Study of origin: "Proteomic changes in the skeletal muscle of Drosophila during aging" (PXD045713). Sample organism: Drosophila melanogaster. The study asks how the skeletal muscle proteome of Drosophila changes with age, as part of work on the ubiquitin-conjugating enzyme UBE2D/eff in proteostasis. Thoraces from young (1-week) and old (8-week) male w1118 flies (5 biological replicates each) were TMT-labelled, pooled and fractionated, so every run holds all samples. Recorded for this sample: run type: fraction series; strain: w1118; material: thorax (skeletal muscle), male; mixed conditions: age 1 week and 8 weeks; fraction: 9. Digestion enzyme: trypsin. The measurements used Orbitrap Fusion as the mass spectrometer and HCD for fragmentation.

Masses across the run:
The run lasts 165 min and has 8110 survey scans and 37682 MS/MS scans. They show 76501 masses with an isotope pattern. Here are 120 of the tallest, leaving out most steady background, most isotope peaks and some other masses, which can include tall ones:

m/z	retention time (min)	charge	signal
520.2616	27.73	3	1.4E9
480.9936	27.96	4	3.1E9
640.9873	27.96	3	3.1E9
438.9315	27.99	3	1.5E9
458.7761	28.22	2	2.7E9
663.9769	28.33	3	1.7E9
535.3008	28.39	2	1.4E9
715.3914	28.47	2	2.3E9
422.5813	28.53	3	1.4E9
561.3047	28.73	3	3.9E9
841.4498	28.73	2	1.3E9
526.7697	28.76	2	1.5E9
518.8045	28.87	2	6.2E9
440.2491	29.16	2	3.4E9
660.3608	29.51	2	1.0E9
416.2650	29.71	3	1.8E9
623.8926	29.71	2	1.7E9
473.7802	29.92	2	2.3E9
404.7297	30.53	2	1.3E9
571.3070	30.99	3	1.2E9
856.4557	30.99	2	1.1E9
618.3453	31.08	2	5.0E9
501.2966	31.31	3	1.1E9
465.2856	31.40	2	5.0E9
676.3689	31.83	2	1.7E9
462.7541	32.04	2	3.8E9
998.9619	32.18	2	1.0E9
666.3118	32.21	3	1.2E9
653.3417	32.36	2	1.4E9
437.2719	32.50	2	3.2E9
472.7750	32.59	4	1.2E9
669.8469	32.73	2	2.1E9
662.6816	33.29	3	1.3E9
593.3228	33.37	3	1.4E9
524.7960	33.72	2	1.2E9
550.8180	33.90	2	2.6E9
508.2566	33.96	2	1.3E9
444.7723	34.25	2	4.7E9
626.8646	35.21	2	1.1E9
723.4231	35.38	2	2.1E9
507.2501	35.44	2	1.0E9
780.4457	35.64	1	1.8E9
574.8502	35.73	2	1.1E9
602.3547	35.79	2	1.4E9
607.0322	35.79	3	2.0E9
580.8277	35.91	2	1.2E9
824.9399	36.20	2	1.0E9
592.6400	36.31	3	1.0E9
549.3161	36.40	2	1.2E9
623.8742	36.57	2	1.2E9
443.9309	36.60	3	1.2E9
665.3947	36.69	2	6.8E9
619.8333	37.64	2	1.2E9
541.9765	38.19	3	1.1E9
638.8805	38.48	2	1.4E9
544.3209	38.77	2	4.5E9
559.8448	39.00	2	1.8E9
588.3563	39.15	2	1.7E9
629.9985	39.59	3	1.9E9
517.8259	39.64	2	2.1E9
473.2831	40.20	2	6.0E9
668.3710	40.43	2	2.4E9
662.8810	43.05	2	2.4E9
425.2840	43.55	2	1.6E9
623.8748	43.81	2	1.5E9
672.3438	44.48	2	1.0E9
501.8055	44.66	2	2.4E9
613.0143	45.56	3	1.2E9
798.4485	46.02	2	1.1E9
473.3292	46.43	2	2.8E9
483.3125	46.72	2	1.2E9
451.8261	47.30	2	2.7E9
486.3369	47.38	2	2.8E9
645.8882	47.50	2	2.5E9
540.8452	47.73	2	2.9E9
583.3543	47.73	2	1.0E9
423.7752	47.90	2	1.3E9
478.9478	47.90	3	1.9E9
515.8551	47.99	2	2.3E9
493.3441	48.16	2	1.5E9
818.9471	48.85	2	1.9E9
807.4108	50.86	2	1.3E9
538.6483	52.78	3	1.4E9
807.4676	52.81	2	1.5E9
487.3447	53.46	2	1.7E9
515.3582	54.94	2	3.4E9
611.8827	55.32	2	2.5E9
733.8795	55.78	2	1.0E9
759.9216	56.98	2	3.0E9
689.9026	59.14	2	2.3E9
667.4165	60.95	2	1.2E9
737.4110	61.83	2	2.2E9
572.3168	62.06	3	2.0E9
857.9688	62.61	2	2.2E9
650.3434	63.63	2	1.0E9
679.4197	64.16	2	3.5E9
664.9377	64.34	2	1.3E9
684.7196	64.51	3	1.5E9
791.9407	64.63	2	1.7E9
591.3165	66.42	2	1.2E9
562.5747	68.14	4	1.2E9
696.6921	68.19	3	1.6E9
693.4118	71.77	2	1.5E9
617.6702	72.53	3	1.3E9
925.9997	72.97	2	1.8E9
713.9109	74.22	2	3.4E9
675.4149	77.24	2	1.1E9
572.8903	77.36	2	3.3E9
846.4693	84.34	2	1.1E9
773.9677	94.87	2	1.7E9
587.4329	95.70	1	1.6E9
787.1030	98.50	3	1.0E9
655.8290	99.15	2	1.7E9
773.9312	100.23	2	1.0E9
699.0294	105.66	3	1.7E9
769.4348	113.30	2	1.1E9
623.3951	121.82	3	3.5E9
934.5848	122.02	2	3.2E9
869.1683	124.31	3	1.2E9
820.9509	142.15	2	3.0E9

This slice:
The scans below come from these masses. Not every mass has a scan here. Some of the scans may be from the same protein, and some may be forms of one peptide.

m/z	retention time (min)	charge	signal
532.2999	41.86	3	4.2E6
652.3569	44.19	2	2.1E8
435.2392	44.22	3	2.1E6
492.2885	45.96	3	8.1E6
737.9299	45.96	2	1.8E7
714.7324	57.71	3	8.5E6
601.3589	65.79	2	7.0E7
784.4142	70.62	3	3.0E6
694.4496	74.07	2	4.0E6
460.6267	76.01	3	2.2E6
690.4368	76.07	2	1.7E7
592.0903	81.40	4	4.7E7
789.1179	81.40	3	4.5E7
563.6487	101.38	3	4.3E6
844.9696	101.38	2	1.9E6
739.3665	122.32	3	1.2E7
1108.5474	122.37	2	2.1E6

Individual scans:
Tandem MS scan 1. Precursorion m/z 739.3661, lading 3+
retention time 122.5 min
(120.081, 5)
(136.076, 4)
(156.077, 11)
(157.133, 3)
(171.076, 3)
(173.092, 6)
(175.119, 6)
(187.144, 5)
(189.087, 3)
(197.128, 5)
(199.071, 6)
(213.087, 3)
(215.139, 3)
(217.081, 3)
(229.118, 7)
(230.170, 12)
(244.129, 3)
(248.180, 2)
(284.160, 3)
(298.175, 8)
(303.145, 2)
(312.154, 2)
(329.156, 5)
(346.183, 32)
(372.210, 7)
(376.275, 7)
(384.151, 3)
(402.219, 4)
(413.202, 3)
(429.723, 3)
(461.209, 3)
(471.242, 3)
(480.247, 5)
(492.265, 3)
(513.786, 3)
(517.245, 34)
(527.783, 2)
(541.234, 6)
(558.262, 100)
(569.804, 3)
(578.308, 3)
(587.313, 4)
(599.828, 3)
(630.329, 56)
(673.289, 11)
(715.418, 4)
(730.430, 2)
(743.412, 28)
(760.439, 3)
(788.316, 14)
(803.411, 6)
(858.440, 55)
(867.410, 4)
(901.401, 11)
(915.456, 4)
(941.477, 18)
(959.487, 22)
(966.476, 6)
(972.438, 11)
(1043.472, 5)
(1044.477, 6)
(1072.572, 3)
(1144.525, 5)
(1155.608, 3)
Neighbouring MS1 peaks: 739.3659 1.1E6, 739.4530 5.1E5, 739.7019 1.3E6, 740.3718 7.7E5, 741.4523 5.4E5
Putative peptide: (tmt)-GDDLLDTLTAAIDDPDNGR, very strong, 99%
Source protein: Carboxylic ester hydrolase (Est-Q, Q9VP25)
Fragment matches: 175.119: y1; 346.183: y3; 461.209: y4; 558.262: y5; 673.289: y6; 788.316: y7; 901.401: y8; 972.438: y9; 1043.472: y10; 1144.525: y11; 402.219: b2; 517.245: b3; 630.329: b4; 743.412: b5; 858.440: b6; 959.487: b7; 1072.572: b8; 329.156: y3-17; 541.234: y5-17; 941.477: b7-18; 1155.608: b9-18; 715.418: a5; 173.092: int. TA; 187.144: int. TL-28; 189.087: int. DT-28; 197.128: int. TL-18; 199.071: int. DT-18; 213.087: int. DP; 215.139: int. TL; 217.081: int. DT; 229.118: int. DL; 244.129: int. TAA; 384.151: int. PDNG; 230.170: intact tag; 1044.477: y10 iso1

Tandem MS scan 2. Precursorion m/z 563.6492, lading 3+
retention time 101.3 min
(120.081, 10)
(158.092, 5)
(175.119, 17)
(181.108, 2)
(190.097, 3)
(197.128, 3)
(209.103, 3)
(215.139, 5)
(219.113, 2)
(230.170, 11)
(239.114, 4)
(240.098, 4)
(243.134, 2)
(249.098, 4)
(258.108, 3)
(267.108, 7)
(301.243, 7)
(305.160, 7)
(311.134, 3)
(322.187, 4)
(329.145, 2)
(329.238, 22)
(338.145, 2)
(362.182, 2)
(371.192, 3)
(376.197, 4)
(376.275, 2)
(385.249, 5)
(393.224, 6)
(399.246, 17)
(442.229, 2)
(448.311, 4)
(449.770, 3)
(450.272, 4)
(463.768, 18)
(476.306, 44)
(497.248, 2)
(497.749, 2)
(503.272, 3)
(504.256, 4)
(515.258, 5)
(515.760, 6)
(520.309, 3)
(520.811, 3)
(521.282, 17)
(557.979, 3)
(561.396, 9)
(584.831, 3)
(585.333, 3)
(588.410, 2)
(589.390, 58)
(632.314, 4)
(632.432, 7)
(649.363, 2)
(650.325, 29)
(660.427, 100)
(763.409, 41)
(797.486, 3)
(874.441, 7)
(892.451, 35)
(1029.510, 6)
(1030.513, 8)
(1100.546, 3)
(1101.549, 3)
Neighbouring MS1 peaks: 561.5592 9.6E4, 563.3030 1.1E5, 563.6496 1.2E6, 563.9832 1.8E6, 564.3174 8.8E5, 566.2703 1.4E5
Putative peptide: (tmt)-VFLAHEIEQAFR, very strong, 99%
Source protein: Fatty acid synthase (FASN3, Q7PLB8)
Fragment matches: 175.119: y1; 322.187: y2; 393.224: y3; 521.282: y4; 650.325: y5; 763.409: y6; 892.451: y7; 1029.510: y8; 515.258: y8(2+); 1100.546: y9; 329.238: b1; 476.306: b2; 589.390: b3; 660.427: b4; 797.486: b5; 399.246: b5(2+); 463.768: b6(2+); 520.309: b7(2+); 584.831: b8(2+); 158.092: y1-17; 305.160: y2-17; 376.197: y3-17; 503.272: y4-18; 504.256: y4-17; 632.314: y5-18; 874.441: y7-18; 301.243: a1; 448.311: a2; 561.396: a3; 632.432: a4; 181.108: int. AH-28; 209.103: int. AH; 215.139: int. EI-28; 219.113: int. AF; 239.114: int. HE-28; 240.098: int. EQ-18; 243.134: int. EI; 249.098: int. HE-18; 258.108: int. EQ; 267.108: int. HE; 311.134: int. EQA-18; 329.145: int. EQA; 338.145: int. AHE; 371.192: int. IEQ; 442.229: int. IEQA; 120.081: immonium F; 230.170: intact tag; 515.760: y8(2+) iso1; 520.811: b7(2+) iso1; 585.333: b8(2+) iso1; 1101.549: y9 iso1

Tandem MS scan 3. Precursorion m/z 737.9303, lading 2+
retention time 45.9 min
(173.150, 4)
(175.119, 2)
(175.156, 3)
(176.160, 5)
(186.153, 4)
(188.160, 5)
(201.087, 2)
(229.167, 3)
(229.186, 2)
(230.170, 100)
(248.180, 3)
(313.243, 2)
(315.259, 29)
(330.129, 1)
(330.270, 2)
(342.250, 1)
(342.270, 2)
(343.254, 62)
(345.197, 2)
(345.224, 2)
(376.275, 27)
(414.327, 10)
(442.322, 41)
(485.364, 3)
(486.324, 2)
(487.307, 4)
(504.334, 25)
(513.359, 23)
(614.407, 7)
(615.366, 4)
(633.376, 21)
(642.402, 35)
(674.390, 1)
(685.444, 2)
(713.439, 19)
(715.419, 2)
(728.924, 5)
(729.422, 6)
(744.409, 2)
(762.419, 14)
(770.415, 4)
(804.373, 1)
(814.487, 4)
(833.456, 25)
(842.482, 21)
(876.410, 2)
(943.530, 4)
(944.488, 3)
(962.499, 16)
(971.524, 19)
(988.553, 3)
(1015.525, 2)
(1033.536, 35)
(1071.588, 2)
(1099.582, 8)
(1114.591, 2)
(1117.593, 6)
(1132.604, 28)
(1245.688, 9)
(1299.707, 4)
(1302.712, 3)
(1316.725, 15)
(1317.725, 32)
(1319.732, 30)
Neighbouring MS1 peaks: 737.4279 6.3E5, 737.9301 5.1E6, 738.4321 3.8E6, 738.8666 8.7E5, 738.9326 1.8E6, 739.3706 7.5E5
Putative peptide: (tmt)-LVAEAEEQK(tmt), very strong, 99%
Source protein: Transport and Golgi organization protein 1 (Tango1, Q9VMA7)
Fragment matches: 376.275: y1; 504.334: y2; 633.376: y3; 762.419: y4; 833.456: y5; 962.499: y6; 1033.536: y7; 1132.604: y8; 343.254: b1; 442.322: b2; 513.359: b3; 642.402: b4; 713.439: b5; 842.482: b6; 971.524: b7; 1099.582: b8; 486.324: y2-18; 487.307: y2-17; 615.366: y3-18; 744.409: y4-18; 944.488: y6-18; 1015.525: y7-18; 1114.591: y8-18; 315.259: a1; 414.327: a2; 485.364: a3; 614.407: a4; 685.444: a5; 814.487: a6; 943.530: a7; 1071.588: a8; 728.924: parent-18(2+); 729.422: parent-17(2+); 201.087: int. AE; 330.129: int. EAE; 230.170: intact tag

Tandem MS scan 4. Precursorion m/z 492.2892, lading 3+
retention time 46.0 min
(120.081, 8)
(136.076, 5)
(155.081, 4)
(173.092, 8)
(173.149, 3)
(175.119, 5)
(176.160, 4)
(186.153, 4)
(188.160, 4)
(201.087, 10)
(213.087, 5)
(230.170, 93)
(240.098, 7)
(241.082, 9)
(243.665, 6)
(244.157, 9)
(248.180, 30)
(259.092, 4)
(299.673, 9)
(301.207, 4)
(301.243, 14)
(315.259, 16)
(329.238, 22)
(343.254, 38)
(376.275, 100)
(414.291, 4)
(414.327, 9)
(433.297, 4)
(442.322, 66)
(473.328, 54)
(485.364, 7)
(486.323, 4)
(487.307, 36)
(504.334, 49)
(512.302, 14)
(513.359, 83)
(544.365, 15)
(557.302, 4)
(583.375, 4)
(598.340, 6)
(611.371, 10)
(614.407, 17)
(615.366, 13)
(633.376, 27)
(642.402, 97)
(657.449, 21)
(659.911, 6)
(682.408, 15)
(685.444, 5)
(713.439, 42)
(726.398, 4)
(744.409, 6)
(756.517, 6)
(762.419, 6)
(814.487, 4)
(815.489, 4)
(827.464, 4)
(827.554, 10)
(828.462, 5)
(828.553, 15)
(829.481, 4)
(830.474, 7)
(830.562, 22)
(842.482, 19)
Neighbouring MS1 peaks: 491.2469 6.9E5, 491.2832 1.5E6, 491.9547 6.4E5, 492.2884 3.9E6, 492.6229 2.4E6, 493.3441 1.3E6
Same neutral mass as scan 3, at another charge and at about the same time. The peaks in common include scan 3's b3, b4, b5, b6, y1, y2, y3 and y4.
Putative peptide: (tmt)-LVAEAEEQK(tmt), very strong, 99%
Source protein: Transport and Golgi organization protein 1 (Tango1, Q9VMA7)
Fragment matches: 376.275: y1; 504.334: y2; 633.376: y3; 762.419: y4; 343.254: b1; 442.322: b2; 513.359: b3; 642.402: b4; 713.439: b5; 842.482: b6; 486.323: y2-18; 487.307: y2-17; 244.157: y2-17(2+); 615.366: y3-18; 744.409: y4-18; 315.259: a1; 414.327: a2; 485.364: a3; 614.407: a4; 685.444: a5; 814.487: a6; 173.092: int. AE-28; 201.087: int. AE; 241.082: int. EE-18; 259.092: int. EE; 230.170: intact tag; 815.489: a6 iso1

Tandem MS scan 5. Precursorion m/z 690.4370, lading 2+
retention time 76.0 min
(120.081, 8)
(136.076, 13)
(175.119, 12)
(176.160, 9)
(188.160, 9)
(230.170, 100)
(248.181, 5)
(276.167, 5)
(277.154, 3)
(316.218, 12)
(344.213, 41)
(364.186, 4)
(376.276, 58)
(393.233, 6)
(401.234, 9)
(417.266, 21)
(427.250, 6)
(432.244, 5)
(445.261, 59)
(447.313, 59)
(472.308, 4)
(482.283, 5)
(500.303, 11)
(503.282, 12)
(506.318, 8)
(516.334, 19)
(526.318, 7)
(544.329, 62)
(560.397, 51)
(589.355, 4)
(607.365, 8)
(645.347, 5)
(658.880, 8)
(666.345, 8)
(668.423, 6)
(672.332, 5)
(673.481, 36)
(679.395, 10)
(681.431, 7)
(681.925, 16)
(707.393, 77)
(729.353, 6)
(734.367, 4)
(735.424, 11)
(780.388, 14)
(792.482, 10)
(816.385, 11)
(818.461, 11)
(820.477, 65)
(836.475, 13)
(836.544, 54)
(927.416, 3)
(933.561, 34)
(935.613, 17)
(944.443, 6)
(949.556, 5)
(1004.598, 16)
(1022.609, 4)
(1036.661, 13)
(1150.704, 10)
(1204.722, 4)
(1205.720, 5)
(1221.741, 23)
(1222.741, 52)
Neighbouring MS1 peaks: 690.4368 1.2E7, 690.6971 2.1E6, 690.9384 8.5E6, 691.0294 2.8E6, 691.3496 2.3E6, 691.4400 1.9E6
Putative peptide: (tmt)-NTVYLLAK(tmt), very strong, 99%
Source protein: Uricase (Uro, P16163)
Fragment matches: 376.276: y1; 447.313: y2; 560.397: y3; 673.481: y4; 836.544: y5; 935.613: y6; 1036.661: y7; 344.213: b1; 445.261: b2; 544.329: b3; 707.393: b4; 820.477: b5; 933.561: b6; 1004.598: b7; 427.250: b2-18; 526.318: b3-18; 316.218: a1; 417.266: a2; 516.334: a3; 679.395: a4; 792.482: a5; 681.431: parent-18(2+); 681.925: parent-17(2+); 277.154: int. YL; 364.186: int. TVY; 136.076: immonium Y; 230.170: intact tag
Another precursor seems to contribute: (tmt)-YLTQTLLQSGPSM(ox)ETR (3+, m/z 690.69): 175.119: y1; 276.167: y2; 506.318: b2; 607.365: b3; 735.424: b4; 836.475: b5; 949.556: b6

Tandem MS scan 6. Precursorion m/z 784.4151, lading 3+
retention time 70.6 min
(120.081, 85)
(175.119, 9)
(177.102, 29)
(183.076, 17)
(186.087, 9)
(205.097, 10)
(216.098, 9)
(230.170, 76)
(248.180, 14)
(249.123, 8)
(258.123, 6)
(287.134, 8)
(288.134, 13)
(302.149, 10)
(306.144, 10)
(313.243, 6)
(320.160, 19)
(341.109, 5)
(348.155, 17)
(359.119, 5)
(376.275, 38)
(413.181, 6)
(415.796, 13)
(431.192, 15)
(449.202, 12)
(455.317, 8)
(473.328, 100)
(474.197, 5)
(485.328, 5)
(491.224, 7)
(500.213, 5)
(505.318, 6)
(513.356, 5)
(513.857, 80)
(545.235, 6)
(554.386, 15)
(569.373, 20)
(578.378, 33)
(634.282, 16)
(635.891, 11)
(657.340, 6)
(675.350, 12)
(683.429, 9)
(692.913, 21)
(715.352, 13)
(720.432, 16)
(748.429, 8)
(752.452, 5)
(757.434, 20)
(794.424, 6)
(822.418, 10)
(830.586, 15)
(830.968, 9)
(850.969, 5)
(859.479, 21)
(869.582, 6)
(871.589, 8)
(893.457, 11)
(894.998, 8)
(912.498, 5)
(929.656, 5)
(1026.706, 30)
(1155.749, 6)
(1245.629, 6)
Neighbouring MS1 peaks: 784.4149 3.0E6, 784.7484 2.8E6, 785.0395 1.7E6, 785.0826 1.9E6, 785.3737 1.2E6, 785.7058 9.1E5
Putative peptide: (ac)-TGFTNAGFENDEPVK(tmt)PK(tmt), very strong, 99%
Source protein: UNC93-like protein (CG4928, Q9Y115)
Fragment matches: 376.275: y1; 473.328: y2; 830.586: y3; 415.796: y3(2+); 929.656: y4; 1026.706: y5; 513.857: y5(2+); 1155.749: y6; 578.378: y6(2+); 635.891: y7(2+); 692.913: y8(2+); 757.434: y9(2+); 830.968: y10(2+); 859.479: y11(2+); 894.998: y12(2+); 348.155: b3; 449.202: b4; 634.282: b6; 455.317: y2-18; 569.373: y6-18(2+); 748.429: y9-18(2+); 850.969: y11-17(2+); 183.076: b2-18; 431.192: b4-18; 545.235: b5-18; 320.160: a3; 177.102: int. GF-28; 186.087: int. NA; 205.097: int. GF; 216.098: int. TN; 249.123: int. FT; 287.134: int. TNA; 288.134: int. GFT-18; 306.144: int. GFT; 341.109: int. END-18; 359.119: int. END; 554.386: int. PVK(tmt); 683.429: int. EPVK(tmt); 120.081: immonium F; 230.170: intact tag

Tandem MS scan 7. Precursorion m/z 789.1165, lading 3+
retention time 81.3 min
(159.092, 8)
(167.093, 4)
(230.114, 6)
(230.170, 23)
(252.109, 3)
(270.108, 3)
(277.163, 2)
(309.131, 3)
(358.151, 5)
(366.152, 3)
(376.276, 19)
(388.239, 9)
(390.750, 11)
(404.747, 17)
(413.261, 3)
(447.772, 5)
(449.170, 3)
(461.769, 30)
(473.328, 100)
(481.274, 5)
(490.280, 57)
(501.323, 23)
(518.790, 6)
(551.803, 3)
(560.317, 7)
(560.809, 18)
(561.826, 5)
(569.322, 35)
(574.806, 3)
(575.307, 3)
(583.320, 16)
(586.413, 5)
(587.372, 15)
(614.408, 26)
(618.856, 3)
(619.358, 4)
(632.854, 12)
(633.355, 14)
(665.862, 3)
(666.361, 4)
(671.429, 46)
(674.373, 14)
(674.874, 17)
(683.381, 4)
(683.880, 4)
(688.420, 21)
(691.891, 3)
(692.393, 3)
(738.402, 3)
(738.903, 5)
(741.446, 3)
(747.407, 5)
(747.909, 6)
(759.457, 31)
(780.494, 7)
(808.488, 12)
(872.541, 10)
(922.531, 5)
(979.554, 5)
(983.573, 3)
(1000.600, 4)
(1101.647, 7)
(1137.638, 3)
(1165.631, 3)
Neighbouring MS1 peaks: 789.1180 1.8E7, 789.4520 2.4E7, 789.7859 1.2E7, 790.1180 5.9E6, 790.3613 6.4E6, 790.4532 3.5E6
Putative peptide: (tmt)-GTLIGHNGWVTQIATNPK(tmt), very strong, 99%
Source protein: Small ribosomal subunit protein RACK1 (Rack1, O18640)
Fragment matches: 376.276: y1; 473.328: y2; 587.372: y3; 688.420: y4; 759.457: y5; 872.541: y6; 1000.600: y7; 1101.647: y8; 388.239: b2; 501.323: b3; 614.408: b4; 671.429: b5; 808.488: b6; 404.747: b6(2+); 922.531: b7; 461.769: b7(2+); 979.554: b8; 490.280: b8(2+); 1165.631: b9; 583.320: b9(2+); 632.854: b10(2+); 683.381: b11(2+); 747.407: b12(2+); 741.446: y5-18; 983.573: y7-17; 481.274: b8-18(2+); 574.806: b9-17(2+); 674.373: b11-18(2+); 738.402: b12-18(2+); 586.413: a4; 780.494: a6; 1137.638: a9; 230.114: int. TQ; 252.109: int. HN; 309.131: int. GHN; 358.151: int. NGW; 366.152: int. GHNG; 159.092: immonium W; 230.170: intact tag; 575.307: b9-17(2+) iso1; 633.355: b10(2+) iso1; 674.874: b11-18(2+) iso1; 683.880: b11(2+) iso1; 738.903: b12-18(2+) iso1; 747.909: b12(2+) iso1

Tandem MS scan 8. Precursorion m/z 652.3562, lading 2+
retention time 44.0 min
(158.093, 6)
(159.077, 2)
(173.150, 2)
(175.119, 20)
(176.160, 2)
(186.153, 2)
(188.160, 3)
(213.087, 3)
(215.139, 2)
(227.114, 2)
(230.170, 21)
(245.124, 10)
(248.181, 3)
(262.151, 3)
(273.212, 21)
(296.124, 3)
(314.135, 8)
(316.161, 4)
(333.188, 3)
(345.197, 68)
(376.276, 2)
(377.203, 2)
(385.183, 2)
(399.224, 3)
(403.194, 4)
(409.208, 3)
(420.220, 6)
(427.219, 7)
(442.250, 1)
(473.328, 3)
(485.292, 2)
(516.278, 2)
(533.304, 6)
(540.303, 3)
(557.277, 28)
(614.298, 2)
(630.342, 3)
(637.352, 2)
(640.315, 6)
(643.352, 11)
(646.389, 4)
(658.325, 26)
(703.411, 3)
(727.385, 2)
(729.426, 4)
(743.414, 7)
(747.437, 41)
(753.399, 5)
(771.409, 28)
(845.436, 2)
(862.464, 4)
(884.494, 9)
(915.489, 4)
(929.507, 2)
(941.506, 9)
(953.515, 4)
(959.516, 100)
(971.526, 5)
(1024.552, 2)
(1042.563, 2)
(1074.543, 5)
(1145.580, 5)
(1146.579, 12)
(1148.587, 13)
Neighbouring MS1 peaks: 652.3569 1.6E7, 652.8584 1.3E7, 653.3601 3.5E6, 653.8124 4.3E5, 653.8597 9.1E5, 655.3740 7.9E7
Putative peptide: (tmt)-DPDTIISASR, very strong, 99%
Source protein: Small ribosomal subunit protein RACK1 (Rack1, O18640)
Fragment matches: 175.119: y1; 262.151: y2; 333.188: y3; 420.220: y4; 533.304: y5; 646.389: y6; 747.437: y7; 862.464: y8; 959.516: y9; 345.197: b1; 442.250: b2; 557.277: b3; 658.325: b4; 771.409: b5; 884.494: b6; 971.526: b7; 1042.563: b8; 158.093: y1-17; 245.124: y2-17; 316.161: y3-17; 403.194: y4-17; 516.278: y5-17; 729.426: y7-18; 845.436: y8-17; 941.506: y9-18; 640.315: b4-18; 753.399: b5-18; 953.515: b7-18; 1024.552: b8-18; 743.414: a5; 643.352: parent-18(2+); 159.077: int. SA; 213.087: int. PD; 215.139: int. TI; 296.124: int. PDT-18; 314.135: int. PDT; 427.219: int. PDTI; 540.303: int. PDTII; 230.170: intact tag

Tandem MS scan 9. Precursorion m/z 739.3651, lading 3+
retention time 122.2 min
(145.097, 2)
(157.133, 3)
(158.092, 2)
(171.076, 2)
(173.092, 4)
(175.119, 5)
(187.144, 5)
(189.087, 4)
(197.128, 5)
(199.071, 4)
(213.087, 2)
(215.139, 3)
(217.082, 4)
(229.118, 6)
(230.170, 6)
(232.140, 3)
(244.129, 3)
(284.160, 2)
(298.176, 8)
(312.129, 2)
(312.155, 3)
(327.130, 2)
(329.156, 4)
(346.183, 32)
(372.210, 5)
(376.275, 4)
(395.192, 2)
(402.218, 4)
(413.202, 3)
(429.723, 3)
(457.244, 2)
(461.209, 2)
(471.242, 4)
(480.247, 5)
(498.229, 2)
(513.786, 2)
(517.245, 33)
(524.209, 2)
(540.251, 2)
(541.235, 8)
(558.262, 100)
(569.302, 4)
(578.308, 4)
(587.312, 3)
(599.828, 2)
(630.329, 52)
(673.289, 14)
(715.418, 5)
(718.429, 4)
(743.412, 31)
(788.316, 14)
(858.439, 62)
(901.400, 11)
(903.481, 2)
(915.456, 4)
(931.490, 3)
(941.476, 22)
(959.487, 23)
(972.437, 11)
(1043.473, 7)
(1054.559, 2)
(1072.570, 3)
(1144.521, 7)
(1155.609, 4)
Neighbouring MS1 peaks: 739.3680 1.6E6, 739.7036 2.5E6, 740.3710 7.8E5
Same precursor as scan 1 and at about the same time. The peaks in common include that scan's y4, y5, y6, y7, y8, y9, y10 and y11.
Putative peptide: (tmt)-GDDLLDTLTAAIDDPDNGR, very strong, 99%
Source protein: Carboxylic ester hydrolase (Est-Q, Q9VP25)
Fragment matches: 175.119: y1; 232.140: y2; 346.183: y3; 461.209: y4; 558.262: y5; 673.289: y6; 788.316: y7; 901.400: y8; 972.437: y9; 1043.473: y10; 1144.521: y11; 402.218: b2; 517.245: b3; 630.329: b4; 743.412: b5; 858.439: b6; 959.487: b7; 1072.570: b8; 158.092: y1-17; 329.156: y3-17; 540.251: y5-18; 541.235: y5-17; 941.476: b7-18; 1054.559: b8-18; 1155.609: b9-18; 715.418: a5; 931.490: a7; 145.097: int. TA-28; 173.092: int. TA; 187.144: int. TL-28; 189.087: int. DT-28; 197.128: int. TL-18; 199.071: int. DT-18; 213.087: int. DP; 215.139: int. TL; 217.082: int. DT; 229.118: int. DL; 244.129: int. TAA; 327.130: int. PDN; 230.170: intact tag

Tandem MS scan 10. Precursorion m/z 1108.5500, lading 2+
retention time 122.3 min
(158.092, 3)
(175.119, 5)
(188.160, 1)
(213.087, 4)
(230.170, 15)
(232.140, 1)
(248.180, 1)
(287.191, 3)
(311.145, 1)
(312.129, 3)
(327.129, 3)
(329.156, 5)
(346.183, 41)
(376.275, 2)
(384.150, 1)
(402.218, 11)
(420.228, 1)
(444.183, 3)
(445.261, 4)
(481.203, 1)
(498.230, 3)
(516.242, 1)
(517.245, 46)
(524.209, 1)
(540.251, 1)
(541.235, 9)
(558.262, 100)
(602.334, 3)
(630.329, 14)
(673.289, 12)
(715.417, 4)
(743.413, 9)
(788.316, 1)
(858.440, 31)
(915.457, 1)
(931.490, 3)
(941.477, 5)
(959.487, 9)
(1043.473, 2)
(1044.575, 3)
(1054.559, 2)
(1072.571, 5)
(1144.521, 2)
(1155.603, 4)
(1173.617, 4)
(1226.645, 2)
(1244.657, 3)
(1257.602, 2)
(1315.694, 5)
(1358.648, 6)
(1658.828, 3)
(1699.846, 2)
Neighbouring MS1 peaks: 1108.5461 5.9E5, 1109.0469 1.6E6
The same neutral mass as scan 1, at another charge and at about the same time. The peaks in common include that scan's b8, y1, y3, y5, y6, y7, y10 and y11.
Putative peptide: (tmt)-GDDLLDTLTAAIDDPDNGR, very strong, 99%
Source protein: Carboxylic ester hydrolase (Est-Q, Q9VP25)
Fragment matches: 175.119: y1; 232.140: y2; 346.183: y3; 558.262: y5; 673.289: y6; 788.316: y7; 1043.473: y10; 1144.521: y11; 1257.602: y12; 1358.648: y13; 1699.846: y16; 287.191: b1; 402.218: b2; 517.245: b3; 630.329: b4; 743.413: b5; 858.440: b6; 959.487: b7; 1072.571: b8; 1173.617: b9; 1244.657: b10; 1315.694: b11; 1658.828: b14; 158.092: y1-17; 329.156: y3-17; 444.183: y4-17; 540.251: y5-18; 541.235: y5-17; 941.477: b7-18; 1054.559: b8-18; 1155.603: b9-18; 1226.645: b10-18; 602.334: a4; 715.417: a5; 931.490: a7; 1044.575: a8; 213.087: int. DP; 327.129: int. PDN; 384.150: int. PDNG; 230.170: intact tag

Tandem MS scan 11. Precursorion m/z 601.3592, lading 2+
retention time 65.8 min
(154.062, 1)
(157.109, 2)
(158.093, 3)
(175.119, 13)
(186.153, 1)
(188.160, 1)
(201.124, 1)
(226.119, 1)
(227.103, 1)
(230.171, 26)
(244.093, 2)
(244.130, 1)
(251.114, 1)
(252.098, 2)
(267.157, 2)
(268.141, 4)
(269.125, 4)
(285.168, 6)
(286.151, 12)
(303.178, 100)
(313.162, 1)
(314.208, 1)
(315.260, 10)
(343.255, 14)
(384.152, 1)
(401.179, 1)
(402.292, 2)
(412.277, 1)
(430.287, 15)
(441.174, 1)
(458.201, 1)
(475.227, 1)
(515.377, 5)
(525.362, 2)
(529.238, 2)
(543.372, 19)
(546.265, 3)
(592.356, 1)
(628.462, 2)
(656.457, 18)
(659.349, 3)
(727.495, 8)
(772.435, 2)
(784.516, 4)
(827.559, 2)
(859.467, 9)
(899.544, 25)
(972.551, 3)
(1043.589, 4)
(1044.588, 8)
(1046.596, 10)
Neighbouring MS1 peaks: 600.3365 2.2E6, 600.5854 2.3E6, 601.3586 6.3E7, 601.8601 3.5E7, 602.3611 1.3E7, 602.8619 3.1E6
Putative peptide: (tmt)-LSLLAGDQR, very strong, 99%
Source protein: RE66761p (Tom70, Q8MT29)
Fragment matches: 175.119: y1; 303.178: y2; 475.227: y4; 546.265: y5; 659.349: y6; 772.435: y7; 859.467: y8; 343.255: b1; 430.287: b2; 543.372: b3; 656.457: b4; 727.495: b5; 784.516: b6; 899.544: b7; 157.109: y1-18; 158.093: y1-17; 285.168: y2-18; 286.151: y2-17; 401.179: y3-17; 458.201: y4-17; 529.238: y5-17; 412.277: b2-18; 525.362: b3-18; 315.260: a1; 402.292: a2; 515.377: a3; 628.462: a4; 592.356: parent-18(2+); 201.124: int. SL; 244.093: int. DQ; 314.208: int. SLL; 230.171: intact tag

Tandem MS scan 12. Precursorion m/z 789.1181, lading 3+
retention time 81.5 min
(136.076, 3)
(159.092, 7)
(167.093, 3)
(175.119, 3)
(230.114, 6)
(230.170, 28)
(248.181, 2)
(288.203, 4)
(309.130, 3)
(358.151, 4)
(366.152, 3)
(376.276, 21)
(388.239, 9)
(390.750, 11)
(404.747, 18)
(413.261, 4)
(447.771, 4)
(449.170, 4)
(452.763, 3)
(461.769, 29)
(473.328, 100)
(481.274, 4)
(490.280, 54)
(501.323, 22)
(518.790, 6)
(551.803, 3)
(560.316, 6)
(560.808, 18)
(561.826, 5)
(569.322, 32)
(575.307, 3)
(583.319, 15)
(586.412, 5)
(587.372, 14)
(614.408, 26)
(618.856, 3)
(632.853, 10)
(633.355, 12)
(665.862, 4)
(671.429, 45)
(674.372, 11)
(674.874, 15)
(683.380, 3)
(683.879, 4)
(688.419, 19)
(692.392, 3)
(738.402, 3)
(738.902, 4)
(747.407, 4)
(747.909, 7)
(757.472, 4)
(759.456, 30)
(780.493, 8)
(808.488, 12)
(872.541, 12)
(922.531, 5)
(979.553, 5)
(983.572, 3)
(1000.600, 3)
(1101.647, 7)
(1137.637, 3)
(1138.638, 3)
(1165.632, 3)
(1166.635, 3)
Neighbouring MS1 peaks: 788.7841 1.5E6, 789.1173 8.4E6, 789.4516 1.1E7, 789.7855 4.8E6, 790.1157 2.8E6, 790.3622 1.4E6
Same precursor as scan 7 and at about the same time. Recurring here: that scan's y1, y2, y3, y4, y5, y6, y7 and y8.
Putative peptide: (tmt)-GTLIGHNGWVTQIATNPK(tmt), very strong, 99%
Source protein: Small ribosomal subunit protein RACK1 (Rack1, O18640)
Fragment matches: 376.276: y1; 473.328: y2; 587.372: y3; 688.419: y4; 759.456: y5; 872.541: y6; 1000.600: y7; 1101.647: y8; 388.239: b2; 501.323: b3; 614.408: b4; 671.429: b5; 808.488: b6; 404.747: b6(2+); 922.531: b7; 461.769: b7(2+); 979.553: b8; 490.280: b8(2+); 1165.632: b9; 583.319: b9(2+); 632.853: b10(2+); 683.380: b11(2+); 747.407: b12(2+); 983.572: y7-17; 452.763: b7-18(2+); 481.274: b8-18(2+); 674.372: b11-18(2+); 738.402: b12-18(2+); 586.412: a4; 780.493: a6; 1137.637: a9; 230.114: int. TQ; 309.130: int. GHN; 358.151: int. NGW; 366.152: int. GHNG; 159.092: immonium W; 230.170: intact tag; 633.355: b10(2+) iso1; 674.874: b11-18(2+) iso1; 683.879: b11(2+) iso1; 738.902: b12-18(2+) iso1; 1138.638: a9 iso1; 1166.635: b9 iso1

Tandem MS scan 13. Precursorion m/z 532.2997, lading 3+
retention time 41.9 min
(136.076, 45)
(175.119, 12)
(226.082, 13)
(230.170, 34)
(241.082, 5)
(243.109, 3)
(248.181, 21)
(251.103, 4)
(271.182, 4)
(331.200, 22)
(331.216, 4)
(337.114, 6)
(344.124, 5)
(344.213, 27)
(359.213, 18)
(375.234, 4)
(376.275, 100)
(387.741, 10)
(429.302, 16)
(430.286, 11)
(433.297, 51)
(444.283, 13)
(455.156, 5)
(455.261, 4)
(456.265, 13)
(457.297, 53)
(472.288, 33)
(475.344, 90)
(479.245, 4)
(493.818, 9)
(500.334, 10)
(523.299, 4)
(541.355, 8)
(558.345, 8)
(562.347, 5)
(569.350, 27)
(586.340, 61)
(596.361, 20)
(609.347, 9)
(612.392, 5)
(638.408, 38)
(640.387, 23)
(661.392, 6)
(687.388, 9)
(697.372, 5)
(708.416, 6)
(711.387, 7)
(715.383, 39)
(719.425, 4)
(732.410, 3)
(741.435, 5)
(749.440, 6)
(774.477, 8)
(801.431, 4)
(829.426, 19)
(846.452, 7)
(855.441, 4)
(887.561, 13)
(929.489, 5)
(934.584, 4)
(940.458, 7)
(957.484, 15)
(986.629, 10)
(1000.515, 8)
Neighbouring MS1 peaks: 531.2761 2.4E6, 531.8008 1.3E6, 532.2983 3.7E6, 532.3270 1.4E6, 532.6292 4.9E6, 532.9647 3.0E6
Putative peptide: (tmt)-NIEENQYVK(tmt), very strong, 99%
Source protein: Protein pelota (pelo, P48612)
Fragment matches: 376.275: y1; 475.344: y2; 638.408: y3; 344.213: b1; 457.297: b2; 586.340: b3; 715.383: b4; 829.426: b5; 957.484: b6; 749.440: y4-17; 697.372: b4-18; 940.458: b6-17; 429.302: a2; 558.345: a3; 687.388: a4; 801.431: a5; 929.489: a6; 243.109: int. NQ; 136.076: immonium Y; 230.170: intact tag
Another precursor seems to contribute: (tmt)-EPIATGSDYGK(tmt) (3+, m/z 532.63): 433.297: y2; 456.265: b2; 569.350: b3; 596.361: y3; 640.387: b4; 711.387: y4; 741.435: b5; 855.441: y6; 1000.515: b8

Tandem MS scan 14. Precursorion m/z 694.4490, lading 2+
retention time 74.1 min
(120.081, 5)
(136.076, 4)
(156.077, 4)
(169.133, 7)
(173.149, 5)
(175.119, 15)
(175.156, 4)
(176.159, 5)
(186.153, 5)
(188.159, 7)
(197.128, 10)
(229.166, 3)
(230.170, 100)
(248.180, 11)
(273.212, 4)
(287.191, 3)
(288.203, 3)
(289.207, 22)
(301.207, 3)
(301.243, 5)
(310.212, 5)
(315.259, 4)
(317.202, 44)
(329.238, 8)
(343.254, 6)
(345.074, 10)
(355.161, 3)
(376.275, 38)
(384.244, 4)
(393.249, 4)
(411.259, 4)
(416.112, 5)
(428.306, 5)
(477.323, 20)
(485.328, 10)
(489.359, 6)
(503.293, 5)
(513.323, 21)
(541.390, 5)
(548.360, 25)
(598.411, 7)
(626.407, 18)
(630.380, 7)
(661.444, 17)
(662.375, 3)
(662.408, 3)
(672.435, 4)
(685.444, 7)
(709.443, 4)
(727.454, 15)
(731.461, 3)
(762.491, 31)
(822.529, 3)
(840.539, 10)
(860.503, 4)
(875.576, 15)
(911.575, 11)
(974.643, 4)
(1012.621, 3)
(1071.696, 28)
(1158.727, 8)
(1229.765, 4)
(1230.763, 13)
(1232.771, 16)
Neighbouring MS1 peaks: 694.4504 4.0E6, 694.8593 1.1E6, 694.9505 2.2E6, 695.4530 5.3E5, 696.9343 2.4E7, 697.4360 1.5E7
Putative peptide: (tmt)-SPVITLATK(tmt), very strong, 99%
Source protein: Carboxylic ester hydrolase (Est-Q, Q9VP25)
Fragment matches: 376.275: y1; 477.323: y2; 548.360: y3; 661.444: y4; 762.491: y5; 875.576: y6; 974.643: y7; 1071.696: y8; 317.202: b1; 513.323: b3; 626.407: b4; 727.454: b5; 840.539: b6; 911.575: b7; 1012.621: b8; 709.443: b5-18; 822.529: b6-18; 289.207: a1; 485.328: a3; 598.411: a4; 685.444: parent-18(2+); 169.133: int. PV-28; 197.128: int. PV; 310.212: int. PVI; 411.259: int. PVIT; 230.170: intact tag

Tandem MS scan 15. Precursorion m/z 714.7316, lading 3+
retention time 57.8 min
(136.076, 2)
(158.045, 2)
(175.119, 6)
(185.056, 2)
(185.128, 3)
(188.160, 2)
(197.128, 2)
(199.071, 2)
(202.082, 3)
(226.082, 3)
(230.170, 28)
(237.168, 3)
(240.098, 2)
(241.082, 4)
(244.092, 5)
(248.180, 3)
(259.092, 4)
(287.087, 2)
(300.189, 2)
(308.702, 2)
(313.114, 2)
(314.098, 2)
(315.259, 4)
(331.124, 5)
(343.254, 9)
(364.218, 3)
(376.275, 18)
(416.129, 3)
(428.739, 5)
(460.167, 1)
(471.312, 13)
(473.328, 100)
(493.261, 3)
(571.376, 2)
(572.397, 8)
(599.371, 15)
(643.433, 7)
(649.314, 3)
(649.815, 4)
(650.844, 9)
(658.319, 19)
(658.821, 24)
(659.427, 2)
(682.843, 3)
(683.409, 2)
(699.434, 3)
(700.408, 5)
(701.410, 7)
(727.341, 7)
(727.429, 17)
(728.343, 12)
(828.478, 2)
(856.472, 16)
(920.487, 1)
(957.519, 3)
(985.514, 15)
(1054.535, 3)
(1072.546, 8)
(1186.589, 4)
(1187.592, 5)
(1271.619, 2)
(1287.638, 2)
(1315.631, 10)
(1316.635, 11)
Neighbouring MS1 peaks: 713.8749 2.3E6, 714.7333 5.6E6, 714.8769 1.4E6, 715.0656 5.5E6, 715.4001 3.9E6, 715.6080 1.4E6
Putative peptide: (tmt)-LQQQEESNEIAAVPK(tmt), very strong, 99%
Source protein: Non-lysosomal glucosylceramidase (CG33090, Q7KT91)
Fragment matches: 376.275: y1; 473.328: y2; 237.168: y2(2+); 572.397: y3; 643.433: y4; 343.254: b1; 471.312: b2; 599.371: b3; 727.429: b4; 856.472: b5; 985.514: b6; 1072.546: b7; 1186.589: b8; 1315.631: b9; 1054.535: b7-18; 315.259: a1; 571.376: a3; 699.434: a4; 828.478: a5; 957.519: a6; 1287.638: a9; 185.128: int. IA; 197.128: int. VP; 202.082: int. SN; 226.082: int. NE-18; 241.082: int. EE-18; 244.092: int. NE; 259.092: int. EE; 313.114: int. ESN-18; 331.124: int. ESN; 460.167: int. EESN; 230.170: intact tag; 1187.592: b8 iso1; 1316.635: b9 iso1

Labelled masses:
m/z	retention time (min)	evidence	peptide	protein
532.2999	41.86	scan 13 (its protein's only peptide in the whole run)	(tmt)-NIEENQYVK(tmt)	pelo (rests on one peptide)
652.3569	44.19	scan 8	(tmt)-DPDTIISASR	Rack1
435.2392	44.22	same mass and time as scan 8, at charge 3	(tmt)-DPDTIISASR	Rack1
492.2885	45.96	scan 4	(tmt)-LVAEAEEQK(tmt)	Tango1
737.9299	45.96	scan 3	(tmt)-LVAEAEEQK(tmt)	Tango1
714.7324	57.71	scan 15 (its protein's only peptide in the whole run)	(tmt)-LQQQEESNEIAAVPK(tmt)	CG33090 (rests on one peptide)
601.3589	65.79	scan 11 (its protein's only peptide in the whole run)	(tmt)-LSLLAGDQR	Tom70 (rests on one peptide)
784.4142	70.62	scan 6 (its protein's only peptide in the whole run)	(ac)-TGFTNAGFENDEPVK(tmt)PK(tmt)	CG4928 (rests on one peptide)
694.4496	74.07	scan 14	(tmt)-SPVITLATK(tmt)	Est-Q
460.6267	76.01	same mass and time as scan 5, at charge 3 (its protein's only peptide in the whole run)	(tmt)-NTVYLLAK(tmt)	Uro (rests on one peptide)
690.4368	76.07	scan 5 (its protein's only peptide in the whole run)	(tmt)-NTVYLLAK(tmt)	Uro (rests on one peptide)
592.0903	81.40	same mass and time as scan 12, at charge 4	(tmt)-GTLIGHNGWVTQIATNPK(tmt)	Rack1
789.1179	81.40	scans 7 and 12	(tmt)-GTLIGHNGWVTQIATNPK(tmt)	Rack1
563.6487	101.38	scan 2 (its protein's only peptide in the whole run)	(tmt)-VFLAHEIEQAFR	FASN3 (rests on one peptide)
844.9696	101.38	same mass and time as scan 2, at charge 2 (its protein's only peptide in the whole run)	(tmt)-VFLAHEIEQAFR	FASN3 (rests on one peptide)
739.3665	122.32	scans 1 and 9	(tmt)-GDDLLDTLTAAIDDPDNGR	Est-Q
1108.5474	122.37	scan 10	(tmt)-GDDLLDTLTAAIDDPDNGR	Est-Q

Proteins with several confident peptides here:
- Scans 1, 9, 10 and 14: 2 peptides of Carboxylic ester hydrolase (Est-Q, Q9VP25). These scans cover residues 424-432 and 533-551 of its 559 residues.
- Scans 7, 8 and 12: 2 peptides of Small ribosomal subunit protein RACK1 (Rack1, O18640). These scans cover residues 9-36 of its 318 residues.